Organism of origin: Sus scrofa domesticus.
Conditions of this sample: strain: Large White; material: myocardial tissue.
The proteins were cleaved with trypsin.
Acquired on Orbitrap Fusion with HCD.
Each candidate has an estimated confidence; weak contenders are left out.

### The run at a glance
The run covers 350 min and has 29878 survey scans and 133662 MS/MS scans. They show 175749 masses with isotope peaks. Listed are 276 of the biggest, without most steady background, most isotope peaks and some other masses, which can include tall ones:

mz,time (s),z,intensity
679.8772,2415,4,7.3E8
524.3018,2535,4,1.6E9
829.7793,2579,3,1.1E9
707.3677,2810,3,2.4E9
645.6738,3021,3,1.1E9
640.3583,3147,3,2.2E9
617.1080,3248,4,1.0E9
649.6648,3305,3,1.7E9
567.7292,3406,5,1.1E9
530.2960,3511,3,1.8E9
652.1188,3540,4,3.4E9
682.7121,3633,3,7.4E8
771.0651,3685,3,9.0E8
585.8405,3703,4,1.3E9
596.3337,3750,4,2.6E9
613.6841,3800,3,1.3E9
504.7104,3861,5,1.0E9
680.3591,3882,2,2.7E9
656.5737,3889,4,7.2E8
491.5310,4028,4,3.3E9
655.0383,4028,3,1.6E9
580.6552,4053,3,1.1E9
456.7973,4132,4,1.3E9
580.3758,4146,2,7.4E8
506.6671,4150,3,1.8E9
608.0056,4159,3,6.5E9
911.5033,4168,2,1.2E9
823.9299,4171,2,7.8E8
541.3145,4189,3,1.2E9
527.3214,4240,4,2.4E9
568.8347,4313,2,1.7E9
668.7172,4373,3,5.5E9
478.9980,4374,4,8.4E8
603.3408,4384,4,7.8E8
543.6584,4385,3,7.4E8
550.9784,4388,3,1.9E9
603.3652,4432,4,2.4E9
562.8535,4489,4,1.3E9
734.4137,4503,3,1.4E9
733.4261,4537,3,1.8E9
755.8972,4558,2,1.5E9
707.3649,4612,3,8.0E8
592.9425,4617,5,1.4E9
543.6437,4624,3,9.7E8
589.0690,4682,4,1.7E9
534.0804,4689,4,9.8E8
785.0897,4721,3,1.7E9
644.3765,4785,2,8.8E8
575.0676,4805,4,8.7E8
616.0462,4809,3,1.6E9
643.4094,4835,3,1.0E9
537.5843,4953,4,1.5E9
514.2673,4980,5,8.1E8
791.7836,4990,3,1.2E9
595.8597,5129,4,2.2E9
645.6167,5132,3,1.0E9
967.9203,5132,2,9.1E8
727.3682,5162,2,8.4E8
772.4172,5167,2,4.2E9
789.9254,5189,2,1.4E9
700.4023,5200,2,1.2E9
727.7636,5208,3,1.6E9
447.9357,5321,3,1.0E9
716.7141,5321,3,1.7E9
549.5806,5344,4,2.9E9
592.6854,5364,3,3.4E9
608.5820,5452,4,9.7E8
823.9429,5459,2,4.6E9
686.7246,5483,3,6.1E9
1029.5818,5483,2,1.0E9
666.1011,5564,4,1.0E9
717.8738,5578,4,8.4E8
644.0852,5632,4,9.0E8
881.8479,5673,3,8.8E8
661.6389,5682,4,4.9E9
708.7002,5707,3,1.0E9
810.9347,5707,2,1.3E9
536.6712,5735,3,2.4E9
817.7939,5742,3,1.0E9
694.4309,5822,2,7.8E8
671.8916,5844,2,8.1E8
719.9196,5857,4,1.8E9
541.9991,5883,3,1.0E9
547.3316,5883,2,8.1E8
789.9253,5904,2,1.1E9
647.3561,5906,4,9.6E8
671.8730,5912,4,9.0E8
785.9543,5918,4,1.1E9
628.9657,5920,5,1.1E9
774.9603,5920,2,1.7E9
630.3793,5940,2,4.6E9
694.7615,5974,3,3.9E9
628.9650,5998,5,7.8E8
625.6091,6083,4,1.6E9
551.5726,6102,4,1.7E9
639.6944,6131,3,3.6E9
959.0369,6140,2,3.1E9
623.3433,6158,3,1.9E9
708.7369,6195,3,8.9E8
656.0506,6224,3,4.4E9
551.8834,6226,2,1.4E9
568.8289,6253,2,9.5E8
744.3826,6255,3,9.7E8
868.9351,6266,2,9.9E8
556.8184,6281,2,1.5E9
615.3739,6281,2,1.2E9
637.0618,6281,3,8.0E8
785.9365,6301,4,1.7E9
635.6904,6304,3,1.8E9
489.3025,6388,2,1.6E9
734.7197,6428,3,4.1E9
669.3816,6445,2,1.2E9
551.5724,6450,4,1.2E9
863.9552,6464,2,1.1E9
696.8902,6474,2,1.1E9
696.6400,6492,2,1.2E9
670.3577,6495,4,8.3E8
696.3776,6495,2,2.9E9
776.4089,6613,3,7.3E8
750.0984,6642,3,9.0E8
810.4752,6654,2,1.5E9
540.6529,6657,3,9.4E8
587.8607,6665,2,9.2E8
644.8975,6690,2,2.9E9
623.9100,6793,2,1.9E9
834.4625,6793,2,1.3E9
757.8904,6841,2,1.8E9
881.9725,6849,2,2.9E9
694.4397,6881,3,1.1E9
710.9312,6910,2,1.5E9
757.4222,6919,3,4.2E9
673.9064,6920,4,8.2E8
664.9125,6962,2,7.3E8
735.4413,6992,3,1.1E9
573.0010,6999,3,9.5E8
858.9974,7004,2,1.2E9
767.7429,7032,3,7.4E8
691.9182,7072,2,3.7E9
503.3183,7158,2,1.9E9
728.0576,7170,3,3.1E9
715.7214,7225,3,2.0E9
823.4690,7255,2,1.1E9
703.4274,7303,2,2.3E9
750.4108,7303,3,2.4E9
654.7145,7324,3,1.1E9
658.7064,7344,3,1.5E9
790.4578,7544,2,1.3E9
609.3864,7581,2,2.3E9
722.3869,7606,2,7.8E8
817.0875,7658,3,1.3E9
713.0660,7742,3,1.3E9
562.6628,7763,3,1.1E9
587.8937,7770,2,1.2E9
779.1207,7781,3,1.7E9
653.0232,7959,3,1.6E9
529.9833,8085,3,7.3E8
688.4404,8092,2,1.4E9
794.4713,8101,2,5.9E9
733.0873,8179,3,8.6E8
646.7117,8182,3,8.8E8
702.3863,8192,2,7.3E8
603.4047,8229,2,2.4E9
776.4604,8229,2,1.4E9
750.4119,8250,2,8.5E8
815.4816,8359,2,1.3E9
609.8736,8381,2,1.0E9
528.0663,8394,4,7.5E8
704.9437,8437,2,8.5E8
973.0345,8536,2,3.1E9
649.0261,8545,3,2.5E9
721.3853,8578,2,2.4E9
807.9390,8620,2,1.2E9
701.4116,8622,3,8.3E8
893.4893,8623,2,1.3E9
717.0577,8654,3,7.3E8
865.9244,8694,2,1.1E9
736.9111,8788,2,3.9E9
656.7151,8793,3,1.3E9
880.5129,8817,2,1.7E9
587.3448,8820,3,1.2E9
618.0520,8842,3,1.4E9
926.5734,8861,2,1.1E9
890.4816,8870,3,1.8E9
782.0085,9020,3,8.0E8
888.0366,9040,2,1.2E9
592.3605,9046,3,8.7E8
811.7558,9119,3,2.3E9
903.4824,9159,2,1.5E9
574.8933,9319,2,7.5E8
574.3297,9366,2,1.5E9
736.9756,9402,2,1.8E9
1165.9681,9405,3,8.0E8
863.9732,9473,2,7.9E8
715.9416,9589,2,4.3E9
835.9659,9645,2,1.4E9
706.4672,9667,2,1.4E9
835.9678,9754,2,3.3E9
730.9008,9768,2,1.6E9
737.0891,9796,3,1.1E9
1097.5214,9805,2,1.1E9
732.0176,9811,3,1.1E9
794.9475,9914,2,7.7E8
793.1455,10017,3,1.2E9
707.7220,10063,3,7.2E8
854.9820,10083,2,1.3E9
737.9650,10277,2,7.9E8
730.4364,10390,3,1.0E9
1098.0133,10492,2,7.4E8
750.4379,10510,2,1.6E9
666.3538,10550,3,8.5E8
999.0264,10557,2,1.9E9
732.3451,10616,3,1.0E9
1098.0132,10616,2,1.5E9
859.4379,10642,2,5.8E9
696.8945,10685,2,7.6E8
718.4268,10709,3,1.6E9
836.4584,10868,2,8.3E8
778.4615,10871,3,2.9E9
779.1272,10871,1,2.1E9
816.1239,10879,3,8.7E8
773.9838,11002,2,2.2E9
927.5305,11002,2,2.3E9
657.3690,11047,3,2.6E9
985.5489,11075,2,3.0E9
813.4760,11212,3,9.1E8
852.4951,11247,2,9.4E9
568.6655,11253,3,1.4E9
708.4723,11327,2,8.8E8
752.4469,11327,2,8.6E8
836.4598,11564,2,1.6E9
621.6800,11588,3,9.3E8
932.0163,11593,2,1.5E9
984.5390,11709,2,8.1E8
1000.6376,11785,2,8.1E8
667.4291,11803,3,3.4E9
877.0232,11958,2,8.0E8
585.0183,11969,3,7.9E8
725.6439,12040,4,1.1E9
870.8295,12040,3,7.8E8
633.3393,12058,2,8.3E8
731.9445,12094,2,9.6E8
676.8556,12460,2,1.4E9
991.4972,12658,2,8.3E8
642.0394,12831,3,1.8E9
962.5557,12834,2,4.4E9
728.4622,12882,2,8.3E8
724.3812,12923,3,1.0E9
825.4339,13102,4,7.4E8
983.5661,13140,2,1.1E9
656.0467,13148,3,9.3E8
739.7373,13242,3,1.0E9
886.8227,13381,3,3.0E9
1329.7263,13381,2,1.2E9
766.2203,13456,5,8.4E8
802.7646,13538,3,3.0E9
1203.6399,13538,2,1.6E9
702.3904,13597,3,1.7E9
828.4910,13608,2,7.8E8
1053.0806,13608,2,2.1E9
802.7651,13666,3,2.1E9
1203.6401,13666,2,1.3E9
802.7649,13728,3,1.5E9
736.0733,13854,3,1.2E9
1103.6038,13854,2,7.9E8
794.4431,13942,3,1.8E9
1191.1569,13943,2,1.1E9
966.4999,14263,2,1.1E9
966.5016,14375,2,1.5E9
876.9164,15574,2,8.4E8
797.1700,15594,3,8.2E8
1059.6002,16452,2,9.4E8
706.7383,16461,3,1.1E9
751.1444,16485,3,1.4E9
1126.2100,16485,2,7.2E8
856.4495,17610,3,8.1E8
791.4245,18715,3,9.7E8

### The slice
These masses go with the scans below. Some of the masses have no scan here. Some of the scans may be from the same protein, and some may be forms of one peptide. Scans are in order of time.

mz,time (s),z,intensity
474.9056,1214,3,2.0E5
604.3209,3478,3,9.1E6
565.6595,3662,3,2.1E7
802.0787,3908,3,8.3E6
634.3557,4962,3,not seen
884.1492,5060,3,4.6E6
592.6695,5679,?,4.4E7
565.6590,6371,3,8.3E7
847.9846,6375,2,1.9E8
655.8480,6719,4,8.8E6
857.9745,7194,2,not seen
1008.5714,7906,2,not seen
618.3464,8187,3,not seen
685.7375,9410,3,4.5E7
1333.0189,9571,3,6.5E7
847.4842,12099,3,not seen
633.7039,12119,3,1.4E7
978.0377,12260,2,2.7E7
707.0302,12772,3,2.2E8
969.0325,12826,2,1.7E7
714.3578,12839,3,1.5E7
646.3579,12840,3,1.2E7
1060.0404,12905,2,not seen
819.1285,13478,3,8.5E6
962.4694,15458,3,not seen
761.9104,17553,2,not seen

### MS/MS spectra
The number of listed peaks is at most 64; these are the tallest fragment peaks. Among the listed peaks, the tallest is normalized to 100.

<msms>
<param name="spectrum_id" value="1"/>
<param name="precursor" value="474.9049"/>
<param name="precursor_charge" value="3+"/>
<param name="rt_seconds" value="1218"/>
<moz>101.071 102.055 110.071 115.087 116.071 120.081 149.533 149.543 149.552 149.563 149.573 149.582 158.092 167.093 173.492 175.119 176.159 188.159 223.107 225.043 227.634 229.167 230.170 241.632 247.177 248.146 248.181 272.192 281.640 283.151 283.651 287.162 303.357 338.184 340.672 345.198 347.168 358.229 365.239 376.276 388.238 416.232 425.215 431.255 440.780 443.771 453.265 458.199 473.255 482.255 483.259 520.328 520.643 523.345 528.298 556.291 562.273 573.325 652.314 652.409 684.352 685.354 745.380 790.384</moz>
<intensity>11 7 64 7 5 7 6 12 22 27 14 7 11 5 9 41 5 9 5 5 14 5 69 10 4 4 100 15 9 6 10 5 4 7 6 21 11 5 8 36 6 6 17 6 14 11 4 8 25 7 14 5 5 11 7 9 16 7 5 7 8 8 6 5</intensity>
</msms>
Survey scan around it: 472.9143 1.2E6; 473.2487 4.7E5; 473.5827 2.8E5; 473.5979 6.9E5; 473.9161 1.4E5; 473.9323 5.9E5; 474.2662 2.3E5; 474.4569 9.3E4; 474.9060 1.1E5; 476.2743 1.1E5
Peak labels:
101.071: immonium Q
110.071: immonium H
158.092: y1-NH3
175.119: y1
230.170: whole tag
281.640: y4 2+
338.184: y2
345.198: b1
388.238: a2
416.232: b2
425.215: y3
473.255: b3
556.291: b4-CH4SO
562.273: y4
684.352: b5-CH4SO
Match: (tmt)-DAGM(ox)QLHSYR
Probability: 99%

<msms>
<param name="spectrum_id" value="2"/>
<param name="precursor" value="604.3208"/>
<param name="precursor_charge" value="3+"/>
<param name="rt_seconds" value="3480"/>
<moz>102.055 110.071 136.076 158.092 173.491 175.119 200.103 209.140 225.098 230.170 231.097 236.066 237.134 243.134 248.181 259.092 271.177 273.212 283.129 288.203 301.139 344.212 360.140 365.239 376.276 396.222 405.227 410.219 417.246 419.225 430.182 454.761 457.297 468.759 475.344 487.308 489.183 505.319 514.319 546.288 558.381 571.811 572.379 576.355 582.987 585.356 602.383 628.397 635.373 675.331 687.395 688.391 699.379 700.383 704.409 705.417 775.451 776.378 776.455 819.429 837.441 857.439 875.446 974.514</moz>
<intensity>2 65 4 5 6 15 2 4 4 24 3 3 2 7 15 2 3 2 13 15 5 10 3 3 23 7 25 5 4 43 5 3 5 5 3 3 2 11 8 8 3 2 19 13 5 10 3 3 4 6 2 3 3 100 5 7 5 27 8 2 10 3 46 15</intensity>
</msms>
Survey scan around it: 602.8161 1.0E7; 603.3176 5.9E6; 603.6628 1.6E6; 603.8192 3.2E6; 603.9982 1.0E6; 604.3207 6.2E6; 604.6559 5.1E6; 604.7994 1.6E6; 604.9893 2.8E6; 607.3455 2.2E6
Peak labels:
102.055: immonium E
110.071: immonium H
158.092: y1-NH3
175.119: y1
209.140: internal HV-CO
230.170: whole tag
231.097: internal TE
237.134: internal HV
243.134: internal EL
259.092: internal EE
271.177: y2-NH3
288.203: y2
344.212: b1
360.140: internal TEE
410.219: b6-H2O 2+
417.246: y3
419.225: b6 2+
457.297: b2
468.759: b7 2+
489.183: internal TEEE
514.319: b3
546.288: y4
585.356: b4
675.331: y5
700.383: b5
776.378: y6
819.429: b6-H2O
837.441: b6
857.439: y7-H2O
875.446: y7
974.514: y8
Match: (tmt)-NLGADHVVTEEELR
Probability: 99%

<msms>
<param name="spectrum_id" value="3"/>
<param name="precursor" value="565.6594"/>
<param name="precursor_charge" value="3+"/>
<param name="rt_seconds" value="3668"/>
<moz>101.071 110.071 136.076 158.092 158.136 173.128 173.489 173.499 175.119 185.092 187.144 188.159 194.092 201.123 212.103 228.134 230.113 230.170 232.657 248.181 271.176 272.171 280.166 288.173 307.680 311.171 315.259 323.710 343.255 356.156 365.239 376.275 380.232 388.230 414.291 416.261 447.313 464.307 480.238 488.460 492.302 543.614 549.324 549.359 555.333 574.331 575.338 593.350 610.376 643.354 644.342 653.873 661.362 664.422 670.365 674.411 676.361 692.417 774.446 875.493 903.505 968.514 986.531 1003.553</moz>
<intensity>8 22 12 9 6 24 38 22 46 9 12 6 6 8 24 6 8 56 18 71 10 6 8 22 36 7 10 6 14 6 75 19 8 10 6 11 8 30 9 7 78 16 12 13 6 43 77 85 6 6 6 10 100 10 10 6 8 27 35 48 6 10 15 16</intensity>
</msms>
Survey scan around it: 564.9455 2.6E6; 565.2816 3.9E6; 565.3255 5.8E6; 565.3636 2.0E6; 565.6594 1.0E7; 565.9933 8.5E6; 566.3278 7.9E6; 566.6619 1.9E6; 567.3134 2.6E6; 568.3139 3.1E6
Peak labels:
101.071: immonium Q
136.076: immonium Y
158.092: y1-NH3
173.128: internal VT-CO
175.119: y1
201.123: internal VT
212.103: internal QT-H2O
228.134: internal VQ
230.113: internal QT
230.170: whole tag
271.176: y2-NH3
365.239: a1
416.261: y4
464.307: a2
492.302: b2
574.331: y6
575.338: b3-H2O
593.350: b3
643.354: y7-H2O
644.342: y7-NH3
661.362: y7
664.422: a4
674.411: b4-H2O
692.417: b4
774.446: y8
875.493: y9
903.505: b6-H2O
986.531: y10-NH3
1003.553: y10
Match: (tmt)-YVTVQTISGTGALR
Probability: 99%

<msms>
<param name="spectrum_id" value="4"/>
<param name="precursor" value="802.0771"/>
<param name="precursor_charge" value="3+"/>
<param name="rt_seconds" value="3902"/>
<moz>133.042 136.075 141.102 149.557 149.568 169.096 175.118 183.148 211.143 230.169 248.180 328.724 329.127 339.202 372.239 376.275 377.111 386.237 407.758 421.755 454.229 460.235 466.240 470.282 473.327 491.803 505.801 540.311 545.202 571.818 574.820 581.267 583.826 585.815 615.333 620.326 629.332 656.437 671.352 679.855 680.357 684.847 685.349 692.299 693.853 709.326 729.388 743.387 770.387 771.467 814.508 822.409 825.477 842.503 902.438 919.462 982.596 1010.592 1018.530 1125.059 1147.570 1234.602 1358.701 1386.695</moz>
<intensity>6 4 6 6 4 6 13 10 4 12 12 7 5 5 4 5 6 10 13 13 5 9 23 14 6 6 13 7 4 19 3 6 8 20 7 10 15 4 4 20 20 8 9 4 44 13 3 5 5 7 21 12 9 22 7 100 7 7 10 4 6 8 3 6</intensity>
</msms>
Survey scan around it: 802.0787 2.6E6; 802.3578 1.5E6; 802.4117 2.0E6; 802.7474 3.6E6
Peak labels:
133.042: immonium C(cam)
136.075: immonium Y
141.102: internal AP-CO
169.096: internal AP
175.118: y1
183.148: internal PL-CO
211.143: internal PL
230.169: whole tag
329.127: internal PAC(cam)
339.202: internal PLQ
377.111: internal C(cam)SE
386.237: b5 2+
421.755: b6 2+
454.229: internal PLQD
460.235: y7 2+
466.240: y3
470.282: b7 2+
505.801: b8 2+
545.202: internal PAC(cam)SE
581.267: y4
585.815: b9 2+
620.326: b10-H2O 2+
629.332: b10 2+
684.847: b11-H2O 2+
685.349: b11-H2O 2+ isotope
692.299: y5-NH3
693.853: b11 2+
709.326: y5
743.387: b12 2+
771.467: b5
814.508: a6
822.409: y6
825.477: b6-NH3
842.503: b6
902.438: y7-NH3
919.462: y7
982.596: a8
1010.592: b8
1018.530: y8
1147.570: y9
1234.602: y10
1358.701: a11
1386.695: b11
Match: (tmt)-RGQLSAPAC(cam)SEVPLQDYQR
Probability: 99%

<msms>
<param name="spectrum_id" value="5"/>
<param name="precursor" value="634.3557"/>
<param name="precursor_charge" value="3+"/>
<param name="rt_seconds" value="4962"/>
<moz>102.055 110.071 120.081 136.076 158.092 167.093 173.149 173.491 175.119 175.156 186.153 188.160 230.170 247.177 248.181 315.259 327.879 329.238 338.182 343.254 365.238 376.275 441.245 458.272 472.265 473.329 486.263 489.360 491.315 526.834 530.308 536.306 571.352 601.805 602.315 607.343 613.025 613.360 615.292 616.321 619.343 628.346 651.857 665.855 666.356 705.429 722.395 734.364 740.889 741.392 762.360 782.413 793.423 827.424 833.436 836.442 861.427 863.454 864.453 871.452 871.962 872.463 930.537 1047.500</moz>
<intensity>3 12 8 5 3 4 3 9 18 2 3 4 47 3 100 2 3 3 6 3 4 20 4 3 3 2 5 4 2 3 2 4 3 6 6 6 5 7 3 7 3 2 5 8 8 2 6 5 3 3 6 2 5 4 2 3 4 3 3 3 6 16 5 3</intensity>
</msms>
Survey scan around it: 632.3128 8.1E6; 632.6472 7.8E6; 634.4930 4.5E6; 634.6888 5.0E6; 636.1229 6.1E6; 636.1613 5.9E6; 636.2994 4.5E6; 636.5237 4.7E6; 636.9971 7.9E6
Peak labels:
136.076: immonium Y
158.092: y1-NH3
175.119: y1
230.170: whole tag
441.245: y4-NH3
458.272: y4
486.263: b5 2+
571.352: y5
616.321: b7 2+
628.346: prec-H2O 3+
665.855: b8 2+
666.356: b8 2+ isotope
722.395: b9 2+
930.537: y8
Match: (tmt)-DDN(-nh3)GK(tmt)PYVLPSVR
Probability: 35%

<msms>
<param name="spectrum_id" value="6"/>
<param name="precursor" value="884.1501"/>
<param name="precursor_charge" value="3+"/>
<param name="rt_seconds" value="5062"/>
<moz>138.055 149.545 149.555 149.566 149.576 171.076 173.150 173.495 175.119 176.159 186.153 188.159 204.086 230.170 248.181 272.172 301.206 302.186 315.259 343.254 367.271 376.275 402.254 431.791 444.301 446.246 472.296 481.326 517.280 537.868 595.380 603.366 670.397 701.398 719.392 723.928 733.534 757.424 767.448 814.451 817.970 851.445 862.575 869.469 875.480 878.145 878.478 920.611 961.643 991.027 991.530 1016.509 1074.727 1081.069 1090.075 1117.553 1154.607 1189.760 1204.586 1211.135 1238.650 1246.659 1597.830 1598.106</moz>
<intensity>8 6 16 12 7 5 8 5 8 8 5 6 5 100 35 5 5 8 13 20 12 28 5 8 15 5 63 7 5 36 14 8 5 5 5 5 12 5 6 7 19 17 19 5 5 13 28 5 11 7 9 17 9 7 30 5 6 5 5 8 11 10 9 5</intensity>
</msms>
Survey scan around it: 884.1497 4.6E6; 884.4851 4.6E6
Peak labels:
230.170: whole tag
315.259: a1
343.254: b1
367.271: y2 2+
376.275: y1
431.791: y3 2+
444.301: a2
472.296: b2
481.326: y4 2+
537.868: y5 2+
595.380: y6 2+
670.397: b4
723.928: y8 2+
733.534: y2
757.424: b5
767.448: y9 2+
814.451: b6
817.970: y10 2+
862.575: y3
875.480: y11 2+
878.145: prec-H2O 3+
878.478: prec-NH3 3+
961.643: y4
991.027: y14 2+
991.530: y14 2+ isotope
1016.509: b8
1074.727: y5
1081.069: y16-H2O 2+
1090.075: y16 2+
1117.553: b9
1154.607: y17 2+
1189.760: y6
1204.586: b10
Match: (tmt)-LEPTSGSDTSQEDLVEK(tmt)K(tmt)
Probability: 99%

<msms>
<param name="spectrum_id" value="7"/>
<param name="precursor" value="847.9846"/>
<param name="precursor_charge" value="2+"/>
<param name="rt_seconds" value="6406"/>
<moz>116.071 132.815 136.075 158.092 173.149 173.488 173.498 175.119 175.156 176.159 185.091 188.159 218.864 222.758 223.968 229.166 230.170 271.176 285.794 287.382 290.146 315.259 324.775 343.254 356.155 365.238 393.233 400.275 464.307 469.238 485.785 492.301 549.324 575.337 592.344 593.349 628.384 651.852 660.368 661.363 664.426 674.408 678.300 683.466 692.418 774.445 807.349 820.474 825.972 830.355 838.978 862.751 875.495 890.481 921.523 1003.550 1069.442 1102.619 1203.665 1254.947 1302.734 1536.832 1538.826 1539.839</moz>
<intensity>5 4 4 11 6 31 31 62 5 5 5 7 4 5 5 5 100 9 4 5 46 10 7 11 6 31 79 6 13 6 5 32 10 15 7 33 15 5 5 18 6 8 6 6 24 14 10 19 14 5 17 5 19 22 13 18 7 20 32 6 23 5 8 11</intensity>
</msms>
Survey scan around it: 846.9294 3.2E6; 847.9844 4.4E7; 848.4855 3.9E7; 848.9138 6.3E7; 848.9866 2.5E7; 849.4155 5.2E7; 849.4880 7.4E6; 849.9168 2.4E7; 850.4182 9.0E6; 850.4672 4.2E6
The same neutral mass as scan 3, in a different charge state, but 46 min later. The peaks in common include scan 3's b2, b3, b4, y1, y7, y8, y9 and y10.
Peak labels:
136.075: immonium Y
158.092: y1-NH3
175.119: y1
230.170: whole tag
271.176: y2-NH3
365.238: a1
393.233: b1
464.307: a2
492.301: b2
575.337: b3-H2O
593.349: b3
661.363: y7
664.426: a4
674.408: b4-H2O
692.418: b4
774.445: y8
820.474: b5
838.978: prec-H2O 2+
875.495: y9
921.523: b6
1003.550: y10
1102.619: y11
1203.665: y12
1302.734: y13
Match: (tmt)-YVTVQTISGTGALR
Probability: 99%

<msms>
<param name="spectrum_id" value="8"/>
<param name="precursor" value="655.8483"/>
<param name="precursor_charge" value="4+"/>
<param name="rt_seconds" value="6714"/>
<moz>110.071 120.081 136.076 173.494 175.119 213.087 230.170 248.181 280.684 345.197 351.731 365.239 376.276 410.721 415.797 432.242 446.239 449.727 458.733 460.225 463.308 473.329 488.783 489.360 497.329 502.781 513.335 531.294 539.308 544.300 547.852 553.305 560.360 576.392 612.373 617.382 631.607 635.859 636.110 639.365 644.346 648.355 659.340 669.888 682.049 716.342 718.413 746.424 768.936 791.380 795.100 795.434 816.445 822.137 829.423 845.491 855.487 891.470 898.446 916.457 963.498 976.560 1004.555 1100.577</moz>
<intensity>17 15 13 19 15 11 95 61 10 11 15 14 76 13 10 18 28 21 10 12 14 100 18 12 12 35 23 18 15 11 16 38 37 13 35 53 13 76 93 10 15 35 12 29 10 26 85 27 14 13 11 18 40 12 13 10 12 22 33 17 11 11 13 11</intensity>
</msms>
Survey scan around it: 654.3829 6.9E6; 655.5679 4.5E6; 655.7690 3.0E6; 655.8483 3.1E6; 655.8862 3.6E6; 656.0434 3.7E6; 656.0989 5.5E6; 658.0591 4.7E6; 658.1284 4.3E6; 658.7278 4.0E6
Peak labels: nothing assigned
Match: no peptide assigned

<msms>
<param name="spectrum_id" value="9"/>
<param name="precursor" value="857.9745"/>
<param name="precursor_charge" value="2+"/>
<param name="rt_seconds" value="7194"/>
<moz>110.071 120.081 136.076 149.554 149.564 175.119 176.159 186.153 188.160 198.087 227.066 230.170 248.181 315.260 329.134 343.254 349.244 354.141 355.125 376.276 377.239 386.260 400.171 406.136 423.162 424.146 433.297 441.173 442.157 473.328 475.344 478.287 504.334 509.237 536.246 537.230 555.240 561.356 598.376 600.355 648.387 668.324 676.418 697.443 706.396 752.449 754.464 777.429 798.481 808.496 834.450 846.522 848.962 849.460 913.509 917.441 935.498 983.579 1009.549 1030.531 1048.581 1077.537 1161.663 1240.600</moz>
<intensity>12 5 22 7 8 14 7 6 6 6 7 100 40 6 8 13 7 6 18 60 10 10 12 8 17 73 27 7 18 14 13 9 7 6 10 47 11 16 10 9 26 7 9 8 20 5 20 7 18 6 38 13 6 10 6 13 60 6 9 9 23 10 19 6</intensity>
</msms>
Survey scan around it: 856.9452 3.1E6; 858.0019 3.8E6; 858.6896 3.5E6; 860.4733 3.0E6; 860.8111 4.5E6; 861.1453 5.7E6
Peak labels:
120.081: immonium F
136.076: immonium Y
230.170: whole tag
349.244: a1
376.276: y1
377.239: b1
475.344: y2
478.287: b2
706.396: b4
752.449: y4
848.962: prec-H2O 2+
849.460: prec-NH3 2+
1009.549: y6
1077.537: b7
1240.600: b8
Match: (tmt)-FTLDEQNYVK(tmt)
Probability: 99%

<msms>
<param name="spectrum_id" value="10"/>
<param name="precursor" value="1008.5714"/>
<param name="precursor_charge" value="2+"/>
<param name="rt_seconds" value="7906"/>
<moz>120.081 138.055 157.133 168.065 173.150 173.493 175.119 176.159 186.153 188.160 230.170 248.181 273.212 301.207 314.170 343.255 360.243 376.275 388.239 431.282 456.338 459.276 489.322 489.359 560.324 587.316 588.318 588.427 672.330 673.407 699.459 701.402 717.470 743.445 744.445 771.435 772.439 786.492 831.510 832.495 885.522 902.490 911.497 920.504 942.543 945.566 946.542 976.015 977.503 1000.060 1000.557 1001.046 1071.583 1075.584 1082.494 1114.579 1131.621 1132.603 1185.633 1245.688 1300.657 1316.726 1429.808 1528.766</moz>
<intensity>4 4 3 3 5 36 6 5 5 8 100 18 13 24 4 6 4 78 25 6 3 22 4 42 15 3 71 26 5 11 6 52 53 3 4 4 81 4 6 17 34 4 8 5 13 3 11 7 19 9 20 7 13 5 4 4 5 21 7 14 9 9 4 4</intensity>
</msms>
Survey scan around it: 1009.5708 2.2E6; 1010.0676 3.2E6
Peak labels:
230.170: whole tag
273.212: a1
301.207: b1
314.170: internal AEL
360.243: a2
376.275: y1
388.239: b2
431.282: a3
459.276: b3
489.359: y2
560.324: a4
588.318: b4
588.427: y3
673.407: a5
699.459: y4-H2O
701.402: b5
717.470: y4
744.445: a6
772.439: b6
831.510: y5
885.522: b7
942.543: b8
1000.060: prec-NH3 2+
1000.557: prec-NH3 2+ isotope
1071.583: b9
1131.621: y8
1185.633: b10
Match: (tmt)-ASAELALGENNEVLK(tmt)
Probability: 99%

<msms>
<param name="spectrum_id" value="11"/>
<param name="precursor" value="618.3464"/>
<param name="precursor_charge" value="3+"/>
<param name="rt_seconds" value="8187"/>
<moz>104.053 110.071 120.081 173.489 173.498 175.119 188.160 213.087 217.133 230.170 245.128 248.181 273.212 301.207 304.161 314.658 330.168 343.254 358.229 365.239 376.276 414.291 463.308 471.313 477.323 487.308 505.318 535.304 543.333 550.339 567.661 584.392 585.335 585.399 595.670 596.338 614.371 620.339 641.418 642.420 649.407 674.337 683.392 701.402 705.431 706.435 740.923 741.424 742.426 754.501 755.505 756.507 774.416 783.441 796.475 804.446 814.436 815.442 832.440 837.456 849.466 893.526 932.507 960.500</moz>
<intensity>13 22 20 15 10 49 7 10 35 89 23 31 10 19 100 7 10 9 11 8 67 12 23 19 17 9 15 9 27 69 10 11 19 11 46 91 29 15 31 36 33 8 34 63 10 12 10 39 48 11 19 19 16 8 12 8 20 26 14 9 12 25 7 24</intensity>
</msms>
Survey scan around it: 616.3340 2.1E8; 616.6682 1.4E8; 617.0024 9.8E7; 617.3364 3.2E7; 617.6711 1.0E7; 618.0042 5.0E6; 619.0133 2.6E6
Peak labels:
104.053: immonium M
120.081: immonium F
230.170: whole tag
273.212: a1
301.207: b1
376.276: y1
414.291: b2
463.308: y2
543.333: b3
550.339: y3
614.371: b4
620.339: y9 2+
649.407: y4
683.392: b5-H2O
701.402: b5
796.475: y5
804.446: a6
814.436: b6-H2O
832.440: b6
893.526: y6
932.507: a7
960.500: b7
Match: (tmt)-ALEASMQPFVSSK(tmt)
Probability: 99%

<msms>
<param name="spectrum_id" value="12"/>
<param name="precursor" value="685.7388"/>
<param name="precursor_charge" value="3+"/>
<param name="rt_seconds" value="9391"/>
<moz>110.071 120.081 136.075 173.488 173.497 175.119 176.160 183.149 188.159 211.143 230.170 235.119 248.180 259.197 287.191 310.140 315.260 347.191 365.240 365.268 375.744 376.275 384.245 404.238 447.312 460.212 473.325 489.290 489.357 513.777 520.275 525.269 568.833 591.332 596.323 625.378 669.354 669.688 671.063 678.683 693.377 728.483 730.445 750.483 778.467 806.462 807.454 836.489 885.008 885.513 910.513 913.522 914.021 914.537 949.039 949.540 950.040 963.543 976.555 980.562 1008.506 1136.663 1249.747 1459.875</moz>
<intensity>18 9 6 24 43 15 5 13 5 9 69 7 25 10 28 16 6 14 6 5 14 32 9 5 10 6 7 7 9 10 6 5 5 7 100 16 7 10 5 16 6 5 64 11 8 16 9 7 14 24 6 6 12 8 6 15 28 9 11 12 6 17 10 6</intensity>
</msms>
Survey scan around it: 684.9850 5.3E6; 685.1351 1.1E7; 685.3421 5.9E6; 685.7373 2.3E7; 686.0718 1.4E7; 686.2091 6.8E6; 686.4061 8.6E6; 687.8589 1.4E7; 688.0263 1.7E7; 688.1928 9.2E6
Peak labels:
120.081: immonium F
175.119: y1
183.149: internal PI-CO
211.143: internal PI
230.170: whole tag
259.197: a1
287.191: b1
310.140: internal PPD
375.744: y4 2+
384.245: b2
520.275: internal PPDPI
568.833: y8 2+
596.323: b4
625.378: y9 2+
693.377: b5
730.445: y11 2+
750.483: y4
778.467: a6
806.462: b6
836.489: y13 2+
885.008: y14 2+
885.513: y14 2+ isotope
963.543: y6-NH3
980.562: y6
1136.663: y8
1249.747: y9
1459.875: y11
Match: (tmt)-GPPDPILGVTEAFK(tmt)R
Probability: 99%

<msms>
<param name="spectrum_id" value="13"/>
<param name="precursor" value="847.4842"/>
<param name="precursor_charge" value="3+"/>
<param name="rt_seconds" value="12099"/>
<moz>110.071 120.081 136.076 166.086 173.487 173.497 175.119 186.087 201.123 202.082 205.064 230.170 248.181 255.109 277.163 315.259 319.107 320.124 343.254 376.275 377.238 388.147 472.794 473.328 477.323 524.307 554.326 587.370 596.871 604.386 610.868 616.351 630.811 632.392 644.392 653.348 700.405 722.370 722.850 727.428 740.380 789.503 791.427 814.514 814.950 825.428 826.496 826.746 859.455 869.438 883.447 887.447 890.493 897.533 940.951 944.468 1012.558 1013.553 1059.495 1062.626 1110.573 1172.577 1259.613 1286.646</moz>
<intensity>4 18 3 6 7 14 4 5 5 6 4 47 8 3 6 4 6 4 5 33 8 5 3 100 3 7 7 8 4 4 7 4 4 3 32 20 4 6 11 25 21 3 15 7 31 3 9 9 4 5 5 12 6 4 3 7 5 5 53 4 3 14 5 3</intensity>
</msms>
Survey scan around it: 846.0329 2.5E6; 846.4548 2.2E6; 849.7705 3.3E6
Peak labels:
120.081: immonium F
136.076: immonium Y
230.170: whole tag
315.259: a1
343.254: b1
376.275: y1
472.794: b4 2+
554.326: b5 2+
610.868: b6 2+
883.447: y5
1110.573: y8
Match: (tmt)-LDK(tmt)EYLPIGGLAEFC(cam)K(tmt)
Probability: 75%

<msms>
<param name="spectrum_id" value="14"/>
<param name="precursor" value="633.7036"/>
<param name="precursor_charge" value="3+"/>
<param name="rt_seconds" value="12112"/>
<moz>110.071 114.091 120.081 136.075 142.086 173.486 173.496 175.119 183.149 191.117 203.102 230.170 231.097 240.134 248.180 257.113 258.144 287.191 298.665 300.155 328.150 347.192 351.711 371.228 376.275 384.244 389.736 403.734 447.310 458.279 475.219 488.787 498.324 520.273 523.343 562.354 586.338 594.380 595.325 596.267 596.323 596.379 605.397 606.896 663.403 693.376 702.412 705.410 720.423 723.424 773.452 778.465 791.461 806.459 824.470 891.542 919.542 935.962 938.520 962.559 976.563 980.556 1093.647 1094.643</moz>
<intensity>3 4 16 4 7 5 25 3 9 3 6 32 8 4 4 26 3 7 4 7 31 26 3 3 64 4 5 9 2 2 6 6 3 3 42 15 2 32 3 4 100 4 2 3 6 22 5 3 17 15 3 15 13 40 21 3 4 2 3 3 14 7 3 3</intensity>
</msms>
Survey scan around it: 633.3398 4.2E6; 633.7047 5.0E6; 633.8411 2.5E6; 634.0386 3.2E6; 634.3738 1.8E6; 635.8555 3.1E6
Relative to scan 12, the neutral mass is about 156.11 Da lighter. Shared peaks include scan 12's b1, b2, b4, b5 and b6. Moved by the same mass: that scan's y4 to 594.380 (y3 here), y6 to 824.470 (y5 here), y8 to 980.556 (y7 here), y9 to 1093.647 (y8 here).
Peak labels:
120.081: immonium F
203.102: internal TE-CO
230.170: whole tag
231.097: internal TE
240.134: internal GVT-H2O
258.144: internal GVT
287.191: b1
371.228: internal LGVT
376.275: y1
384.244: b2
403.734: y5-H2O 2+
520.273: internal PPDPI
523.343: y2
594.380: y3
596.323: b4
693.376: b5
705.410: y4-H2O
723.424: y4
778.465: a6
806.459: b6
824.470: y5
919.542: b7
976.563: b8
980.556: y7
1093.647: y8
1094.643: y8 isotope
Match: (tmt)-GPPDPILGVTEAFK(tmt)
Probability: 99%

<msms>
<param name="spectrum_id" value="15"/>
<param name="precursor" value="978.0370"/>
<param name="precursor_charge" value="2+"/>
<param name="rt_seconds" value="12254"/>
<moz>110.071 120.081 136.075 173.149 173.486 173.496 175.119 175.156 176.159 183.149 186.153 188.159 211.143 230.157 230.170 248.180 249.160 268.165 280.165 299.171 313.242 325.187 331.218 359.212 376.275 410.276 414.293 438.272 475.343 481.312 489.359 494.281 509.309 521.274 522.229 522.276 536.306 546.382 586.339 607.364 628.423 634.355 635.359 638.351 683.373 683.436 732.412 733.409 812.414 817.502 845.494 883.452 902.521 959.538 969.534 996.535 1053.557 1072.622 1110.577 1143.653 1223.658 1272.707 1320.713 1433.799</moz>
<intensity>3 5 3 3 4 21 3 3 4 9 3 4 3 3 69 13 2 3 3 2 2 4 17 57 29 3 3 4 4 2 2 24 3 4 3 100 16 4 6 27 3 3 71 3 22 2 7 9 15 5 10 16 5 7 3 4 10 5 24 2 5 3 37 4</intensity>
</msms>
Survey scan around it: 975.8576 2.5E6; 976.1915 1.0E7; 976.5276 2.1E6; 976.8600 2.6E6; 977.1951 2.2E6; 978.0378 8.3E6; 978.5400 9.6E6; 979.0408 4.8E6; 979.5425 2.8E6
Peak labels:
120.081: immonium F
136.075: immonium Y
183.149: internal LP-CO
211.143: internal LP
230.170: whole tag
268.165: internal PIG
299.171: internal GGLA
325.187: internal PIGG
331.218: a1
359.212: b1
376.275: y1
438.272: internal PIGGL
494.281: a2
509.309: internal PIGGLA
522.276: b2
536.306: y2
607.364: a3
635.359: b3
683.373: y3
732.412: b4
812.414: y4
817.502: a5
845.494: b5
883.452: y5
902.521: b6
959.538: b7
996.535: y6
1053.557: y7
1072.622: b8
1110.577: y8
1143.653: b9
1223.658: y9
1272.707: b10
1320.713: y10
1433.799: y11
Match: (tmt)-EYLPIGGLAEFC(cam)K(tmt)
Probability: 99%

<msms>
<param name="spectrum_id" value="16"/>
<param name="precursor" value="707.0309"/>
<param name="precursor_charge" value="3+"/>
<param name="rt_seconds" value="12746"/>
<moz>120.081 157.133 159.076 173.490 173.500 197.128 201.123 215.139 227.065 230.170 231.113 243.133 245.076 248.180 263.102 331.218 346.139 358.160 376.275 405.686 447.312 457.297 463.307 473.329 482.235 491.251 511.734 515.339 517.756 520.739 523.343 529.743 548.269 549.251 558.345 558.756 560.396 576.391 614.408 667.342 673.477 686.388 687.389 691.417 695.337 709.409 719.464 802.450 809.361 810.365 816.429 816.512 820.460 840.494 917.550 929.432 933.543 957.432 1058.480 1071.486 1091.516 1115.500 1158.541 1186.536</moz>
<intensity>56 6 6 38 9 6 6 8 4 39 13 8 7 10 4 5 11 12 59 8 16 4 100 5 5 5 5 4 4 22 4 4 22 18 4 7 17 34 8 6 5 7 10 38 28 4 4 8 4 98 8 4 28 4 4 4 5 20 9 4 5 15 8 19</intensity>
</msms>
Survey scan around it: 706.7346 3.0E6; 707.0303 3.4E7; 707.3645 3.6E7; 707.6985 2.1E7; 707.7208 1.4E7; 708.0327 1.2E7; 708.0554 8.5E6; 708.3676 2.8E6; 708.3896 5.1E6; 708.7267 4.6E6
Peak labels:
120.081: immonium F
159.076: internal TG
201.123: internal IS
215.139: internal LE-CO
227.065: internal ED-H2O
230.170: whole tag
243.133: internal LE
245.076: internal ED
263.102: internal FD
331.218: b1
358.160: internal LED
376.275: y1
463.307: y2
491.251: b2
548.269: b3
576.391: y3
667.342: a4
691.417: y4
695.337: b4
802.450: y5-H2O
810.365: b5
820.460: y5
929.432: a6
933.543: y6
957.432: b6
1058.480: b7
1115.500: b8
1158.541: a9
1186.536: b9
Match: (tmt)-TC(cam)GFDFTGALEDISK(tmt)
Probability: 99%

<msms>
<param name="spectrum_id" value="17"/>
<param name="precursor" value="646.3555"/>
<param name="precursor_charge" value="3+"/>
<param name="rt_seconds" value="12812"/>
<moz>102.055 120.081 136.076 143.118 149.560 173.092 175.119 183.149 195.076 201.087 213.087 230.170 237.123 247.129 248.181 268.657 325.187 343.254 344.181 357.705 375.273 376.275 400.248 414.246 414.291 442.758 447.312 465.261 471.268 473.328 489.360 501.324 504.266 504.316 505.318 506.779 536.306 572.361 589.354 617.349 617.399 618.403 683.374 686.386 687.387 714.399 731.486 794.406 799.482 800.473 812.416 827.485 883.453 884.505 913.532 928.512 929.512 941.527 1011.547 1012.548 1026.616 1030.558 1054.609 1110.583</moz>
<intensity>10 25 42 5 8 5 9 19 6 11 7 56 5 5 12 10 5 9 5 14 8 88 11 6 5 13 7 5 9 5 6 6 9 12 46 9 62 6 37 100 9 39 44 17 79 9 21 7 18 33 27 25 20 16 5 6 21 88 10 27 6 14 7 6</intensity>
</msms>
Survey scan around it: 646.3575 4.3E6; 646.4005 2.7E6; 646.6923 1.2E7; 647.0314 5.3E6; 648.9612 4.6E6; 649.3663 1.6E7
Relative to scan 15, the neutral mass is about 18.01 Da lighter. Shared peaks include scan 15's y1, y2, y3, y4, y5 and y8. Moved by the same mass: that scan's b2 to 504.266, b3 to 617.349, b4 to 714.399, b5 to 827.485, b6 to 884.505.
Peak labels:
102.055: immonium E
120.081: immonium F
136.076: immonium Y
173.092: internal AE-CO
201.087: internal AE
230.170: whole tag
268.657: y2 2+
325.187: internal PIGG
376.275: y1
504.266: b2
536.306: y2
589.354: a3
617.349: b3
683.374: y3
714.399: b4
794.406: y4-H2O
812.416: y4
827.485: b5
883.453: y5
884.505: b6
913.532: a7
941.527: b7
1026.616: a8
1054.609: b8
1110.583: y8
Match: (tmt)-E(-h2o)YLPIGGLAEFC(cam)K(tmt)
Probability: 85%

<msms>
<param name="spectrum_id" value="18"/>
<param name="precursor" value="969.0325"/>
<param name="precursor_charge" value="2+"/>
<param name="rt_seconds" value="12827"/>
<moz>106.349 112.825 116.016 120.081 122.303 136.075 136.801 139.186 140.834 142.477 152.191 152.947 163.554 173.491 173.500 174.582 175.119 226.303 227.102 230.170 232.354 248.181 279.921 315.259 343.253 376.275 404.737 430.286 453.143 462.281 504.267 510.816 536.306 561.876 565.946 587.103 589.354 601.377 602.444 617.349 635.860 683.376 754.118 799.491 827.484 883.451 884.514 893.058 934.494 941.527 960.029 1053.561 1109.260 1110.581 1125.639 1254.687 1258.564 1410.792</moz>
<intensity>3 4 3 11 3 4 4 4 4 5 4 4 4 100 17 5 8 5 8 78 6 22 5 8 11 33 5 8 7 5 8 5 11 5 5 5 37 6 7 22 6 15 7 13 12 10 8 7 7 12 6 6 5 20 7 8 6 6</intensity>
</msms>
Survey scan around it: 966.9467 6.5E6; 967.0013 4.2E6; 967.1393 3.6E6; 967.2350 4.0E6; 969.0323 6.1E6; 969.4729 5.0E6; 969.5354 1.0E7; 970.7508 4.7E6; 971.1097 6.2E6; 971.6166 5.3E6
The same neutral mass as scan 17, at another charge and at about the same time. The peaks in common include that scan's b5, b6, b7, y1, y2, y3, y5 and y8.
Peak labels:
120.081: immonium F
136.075: immonium Y
230.170: whole tag
376.275: y1
504.267: b2
536.306: y2
589.354: a3
617.349: b3
683.376: y3
799.491: a5
827.484: b5
883.451: y5
884.514: b6
941.527: b7
960.029: prec-H2O 2+
1053.561: y7
1110.581: y8
1125.639: b9
1254.687: b10
Match: (tmt)-E(-h2o)YLPIGGLAEFC(cam)K(tmt)
Probability: 90%

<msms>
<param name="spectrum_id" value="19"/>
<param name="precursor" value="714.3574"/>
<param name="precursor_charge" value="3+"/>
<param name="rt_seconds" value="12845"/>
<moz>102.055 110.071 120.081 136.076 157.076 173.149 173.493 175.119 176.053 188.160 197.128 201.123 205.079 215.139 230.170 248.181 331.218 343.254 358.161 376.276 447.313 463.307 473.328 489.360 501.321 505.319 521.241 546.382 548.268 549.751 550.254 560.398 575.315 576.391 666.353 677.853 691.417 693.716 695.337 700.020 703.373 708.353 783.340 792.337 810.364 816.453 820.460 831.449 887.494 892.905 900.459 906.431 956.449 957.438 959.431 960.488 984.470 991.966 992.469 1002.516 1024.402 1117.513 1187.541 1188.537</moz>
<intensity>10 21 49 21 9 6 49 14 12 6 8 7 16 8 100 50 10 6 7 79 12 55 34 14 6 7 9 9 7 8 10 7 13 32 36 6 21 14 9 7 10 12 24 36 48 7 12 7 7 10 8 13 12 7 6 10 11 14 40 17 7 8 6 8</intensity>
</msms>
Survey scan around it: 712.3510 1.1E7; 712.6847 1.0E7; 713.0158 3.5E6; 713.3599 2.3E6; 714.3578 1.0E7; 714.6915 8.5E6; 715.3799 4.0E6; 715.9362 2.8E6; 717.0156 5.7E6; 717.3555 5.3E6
Relative to scan 16, the neutral mass is about 21.98 Da heavier. Shared peaks include scan 16's b3, b4, b5, b6, y1, y2, y3 and y4.
Peak labels:
120.081: immonium F
230.170: whole tag
331.218: b1
376.276: y1
463.307: y2
548.268: b3
576.391: y3
666.353: y10 2+
691.417: y4
695.337: b4
708.353: prec-H2O 3+
810.364: b5
957.438: b6
Match: (tmt)-TC(cam)GFDFTGALEDISK(tmt), carrying a sodium ion in place of a proton (+21.982 Da) at an undetermined site
Probability: 90%

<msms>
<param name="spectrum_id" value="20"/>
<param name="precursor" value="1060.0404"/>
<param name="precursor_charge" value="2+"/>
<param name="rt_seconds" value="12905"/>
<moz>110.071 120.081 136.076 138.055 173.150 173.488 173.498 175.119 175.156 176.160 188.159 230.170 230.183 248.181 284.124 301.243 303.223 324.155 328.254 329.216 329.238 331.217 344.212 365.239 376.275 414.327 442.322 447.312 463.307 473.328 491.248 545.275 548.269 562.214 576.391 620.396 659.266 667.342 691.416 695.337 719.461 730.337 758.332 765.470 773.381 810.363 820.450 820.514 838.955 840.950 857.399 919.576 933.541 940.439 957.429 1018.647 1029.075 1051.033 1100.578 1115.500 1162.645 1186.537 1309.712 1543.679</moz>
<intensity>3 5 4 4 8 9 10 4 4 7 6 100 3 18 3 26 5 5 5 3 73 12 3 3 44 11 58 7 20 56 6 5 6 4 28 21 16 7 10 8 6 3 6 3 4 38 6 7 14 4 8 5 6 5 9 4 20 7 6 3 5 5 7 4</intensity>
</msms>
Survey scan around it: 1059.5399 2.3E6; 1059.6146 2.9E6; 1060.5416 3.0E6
Same neutral mass as scan 16, in a different charge state, but 3 min later. Shared peaks include scan 16's b6, b8, b9, y1, y2, y3, y4 and y6.
Peak labels:
120.081: immonium F
230.170: whole tag
303.223: a1
331.217: b1
376.275: y1
463.307: y2
491.248: b2
548.269: b3
576.391: y3
667.342: a4
691.416: y4
695.337: b4
810.363: b5
933.541: y6
957.429: b6
1051.033: prec-H2O 2+
1115.500: b8
1162.645: y9
1186.537: b9
1309.712: y10
1543.679: b12
Match: (tmt)-TC(cam)GFDFTGALEDISK(tmt)
Probability: 99%
Apparently also in the isolation window: (tmt)-VIPPEGYDVVTVFPK(tmt) [z=2] - b2 442.322, y2 473.328, y3 620.396, y4 719.461, b5 765.470, y5 820.514, y6 919.576, y7 1018.647, b8 1100.578

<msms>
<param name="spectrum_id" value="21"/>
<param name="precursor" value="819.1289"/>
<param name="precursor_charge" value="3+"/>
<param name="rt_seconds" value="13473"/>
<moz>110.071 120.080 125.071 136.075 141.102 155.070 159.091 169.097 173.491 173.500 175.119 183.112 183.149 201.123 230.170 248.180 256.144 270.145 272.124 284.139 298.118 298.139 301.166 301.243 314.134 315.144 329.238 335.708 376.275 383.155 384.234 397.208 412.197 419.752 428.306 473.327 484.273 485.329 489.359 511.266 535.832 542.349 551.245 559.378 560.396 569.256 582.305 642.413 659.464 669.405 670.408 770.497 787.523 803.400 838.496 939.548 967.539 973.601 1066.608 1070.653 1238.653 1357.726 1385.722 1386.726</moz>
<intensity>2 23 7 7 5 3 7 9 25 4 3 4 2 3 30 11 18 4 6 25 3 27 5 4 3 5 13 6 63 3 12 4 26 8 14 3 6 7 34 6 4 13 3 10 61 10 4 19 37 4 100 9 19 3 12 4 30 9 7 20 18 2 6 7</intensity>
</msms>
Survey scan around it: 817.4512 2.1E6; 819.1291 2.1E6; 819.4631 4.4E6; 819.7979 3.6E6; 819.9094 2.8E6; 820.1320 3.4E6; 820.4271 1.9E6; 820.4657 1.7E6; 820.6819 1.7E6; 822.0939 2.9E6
Peak labels:
120.080: immonium F
141.102: internal PA-CO
159.091: immonium W
169.097: internal PA
230.170: whole tag
256.144: internal PW-CO
272.124: internal VGD
284.139: internal PW
298.139: internal PAE
301.243: a1
315.144: internal WQ
329.238: b1
376.275: y1
397.208: internal PAEV
412.197: internal PWQ
428.306: b2
485.329: b3
489.359: y2
511.266: internal PWQV
535.832: y7 2+
542.349: b4
560.396: y3
569.256: internal PAEVGD
582.305: internal PWQVA
642.413: a5
659.464: y4
670.408: b5
770.497: y5-NH3
787.523: y5
838.496: b7
939.548: a8
967.539: b8
973.601: y6
1066.608: b9
1070.653: y7
1238.653: b11
1357.726: a12
1385.722: b12
1386.726: b12 isotope
Match: (tmt)-VVGGQPAEVGDFPWQVAIK(tmt)
Probability: 99%

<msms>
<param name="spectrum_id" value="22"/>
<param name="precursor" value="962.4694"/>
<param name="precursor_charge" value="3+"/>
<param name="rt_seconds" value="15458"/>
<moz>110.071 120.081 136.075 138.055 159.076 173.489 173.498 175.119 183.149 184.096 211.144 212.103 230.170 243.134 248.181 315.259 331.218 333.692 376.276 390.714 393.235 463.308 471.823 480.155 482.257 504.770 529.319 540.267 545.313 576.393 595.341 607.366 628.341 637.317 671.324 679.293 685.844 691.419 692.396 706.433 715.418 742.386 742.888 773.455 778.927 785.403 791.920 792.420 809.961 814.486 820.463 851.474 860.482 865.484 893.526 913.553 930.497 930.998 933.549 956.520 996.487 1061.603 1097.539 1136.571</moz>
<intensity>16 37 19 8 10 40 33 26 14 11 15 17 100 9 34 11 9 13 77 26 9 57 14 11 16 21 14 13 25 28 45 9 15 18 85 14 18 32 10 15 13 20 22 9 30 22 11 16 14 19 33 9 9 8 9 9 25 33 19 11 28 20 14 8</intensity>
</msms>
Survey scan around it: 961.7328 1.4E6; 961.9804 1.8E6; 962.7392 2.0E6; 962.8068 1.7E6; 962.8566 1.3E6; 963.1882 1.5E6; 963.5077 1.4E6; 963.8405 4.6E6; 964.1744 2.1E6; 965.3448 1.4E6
Relative to scan 16, this peptide measures about 766.32 Da heavier. Shared peaks include that scan's y1, y2, y3, y4, y5 and y6. Shifted by that mass: scan 16's b1 to 1097.539 (b6 here).
Peak labels:
120.081: immonium F
136.075: immonium Y
230.170: whole tag
376.276: y1
393.235: b1
463.308: y2
480.155: internal C(cam)GFD
540.267: b6-H2O 2+
576.393: y3
671.324: b3
691.419: y4
820.463: y5
933.549: y6
996.487: b5
1061.603: y8
1097.539: b6
Match: (tmt)-YYDPK(succ)TC(cam)GFDFTGALEDISK(tmt)
Probability: 90%

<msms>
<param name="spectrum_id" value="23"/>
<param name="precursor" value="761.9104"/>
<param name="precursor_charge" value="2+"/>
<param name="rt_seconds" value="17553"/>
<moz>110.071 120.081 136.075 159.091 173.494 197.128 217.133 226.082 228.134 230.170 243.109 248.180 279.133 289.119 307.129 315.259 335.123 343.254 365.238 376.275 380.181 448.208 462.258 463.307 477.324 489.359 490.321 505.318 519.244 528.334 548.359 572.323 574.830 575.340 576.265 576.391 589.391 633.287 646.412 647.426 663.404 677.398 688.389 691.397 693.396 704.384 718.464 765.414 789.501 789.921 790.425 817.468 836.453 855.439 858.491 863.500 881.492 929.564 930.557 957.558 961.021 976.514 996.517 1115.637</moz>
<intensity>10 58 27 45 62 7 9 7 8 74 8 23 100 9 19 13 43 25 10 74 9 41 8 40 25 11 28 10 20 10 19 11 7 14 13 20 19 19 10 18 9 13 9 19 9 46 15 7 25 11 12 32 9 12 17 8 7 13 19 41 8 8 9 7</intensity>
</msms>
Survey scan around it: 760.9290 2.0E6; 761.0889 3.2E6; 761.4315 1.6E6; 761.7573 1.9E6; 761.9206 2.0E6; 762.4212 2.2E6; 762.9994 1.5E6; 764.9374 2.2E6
Peak labels:
120.081: immonium F
136.075: immonium Y
159.091: immonium W
230.170: whole tag
279.133: y2
315.259: a1
343.254: b1
380.181: y3
490.321: b2
589.391: b3
646.412: b4
858.491: b6
929.564: a7
957.558: b7
Match: (tmt)-LFVGDPVWTPY
Probability: 99%

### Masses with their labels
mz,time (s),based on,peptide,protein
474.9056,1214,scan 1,(tmt)-DAGM(ox)QLHSYR,GOT2
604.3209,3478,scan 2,(tmt)-NLGADHVVTEEELR,MECR
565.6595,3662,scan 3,(tmt)-YVTVQTISGTGALR,GOT2
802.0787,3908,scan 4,(tmt)-RGQLSAPAC(cam)SEVPLQDYQR,MECR
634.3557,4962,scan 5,(tmt)-DDN(-nh3)GK(tmt)PYVLPSVR (only a guess),"GOT2, if the peptide is right"
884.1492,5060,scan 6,(tmt)-LEPTSGSDTSQEDLVEK(tmt)K(tmt),Complement factor I (A0A4X1UZG4)
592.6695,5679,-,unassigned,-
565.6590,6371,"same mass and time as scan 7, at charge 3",(tmt)-YVTVQTISGTGALR,GOT2
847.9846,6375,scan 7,(tmt)-YVTVQTISGTGALR,GOT2
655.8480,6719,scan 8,unassigned,-
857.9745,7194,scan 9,(tmt)-FTLDEQNYVK(tmt),RNASEH1
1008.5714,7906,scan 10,(tmt)-ASAELALGENNEVLK(tmt),GOT2
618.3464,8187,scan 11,(tmt)-ALEASMQPFVSSK(tmt),MECR
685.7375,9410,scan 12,(tmt)-GPPDPILGVTEAFK(tmt)R,GOT2
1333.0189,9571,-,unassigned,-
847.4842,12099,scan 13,(tmt)-LDK(tmt)EYLPIGGLAEFC(cam)K(tmt) (uncertain),"GOT2, if the peptide is right"
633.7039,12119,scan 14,(tmt)-GPPDPILGVTEAFK(tmt),GOT2
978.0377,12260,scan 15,(tmt)-EYLPIGGLAEFC(cam)K(tmt),GOT2
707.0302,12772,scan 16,(tmt)-TC(cam)GFDFTGALEDISK(tmt),GOT2
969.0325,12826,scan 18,(tmt)-E(-h2o)YLPIGGLAEFC(cam)K(tmt),GOT2
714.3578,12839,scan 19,(tmt)-TC(cam)GFDFTGALEDISK(tmt) + a sodium ion in place of a proton (+21.982 Da) (site open),GOT2
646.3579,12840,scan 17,(tmt)-E(-h2o)YLPIGGLAEFC(cam)K(tmt),GOT2
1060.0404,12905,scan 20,(tmt)-TC(cam)GFDFTGALEDISK(tmt),GOT2
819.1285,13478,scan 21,(tmt)-VVGGQPAEVGDFPWQVAIK(tmt),Complement factor I (A0A4X1UZG4)
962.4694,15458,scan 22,(tmt)-YYDPK(succ)TC(cam)GFDFTGALEDISK(tmt),GOT2
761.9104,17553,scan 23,(tmt)-LFVGDPVWTPY,RNASEH1

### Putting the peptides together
- Scans 1, 3, 7, 10, 12, 14, 15, 16, 17, 18, 19, 20 and 22: 8 peptides of Aspartate aminotransferase, mitochondrial (GOT2, P00506). These scans cover residues 39-53, 95-122, 126-139 and 171-200 of its 430 residues. Scans 5 and 13 may belong here too.
- Scans 2, 4 and 11: 3 peptides of Enoyl-[acyl-carrier-protein] reductase, mitochondrial (MECR, A0A8D1Q9W1). These scans cover residues 231-244 and 389-420 of its 426 residues.
- Scans 6 and 21: 2 peptides of Complement factor I (A0A4X1UZG4). These scans cover residues 97-114 and 420-438 of its 662 residues.
- Scans 9 and 23: 2 peptides of Acireductone dioxygenase (RNASEH1, A0A8D1NY87). These scans cover residues 354-363 and 367-377 of its 398 residues.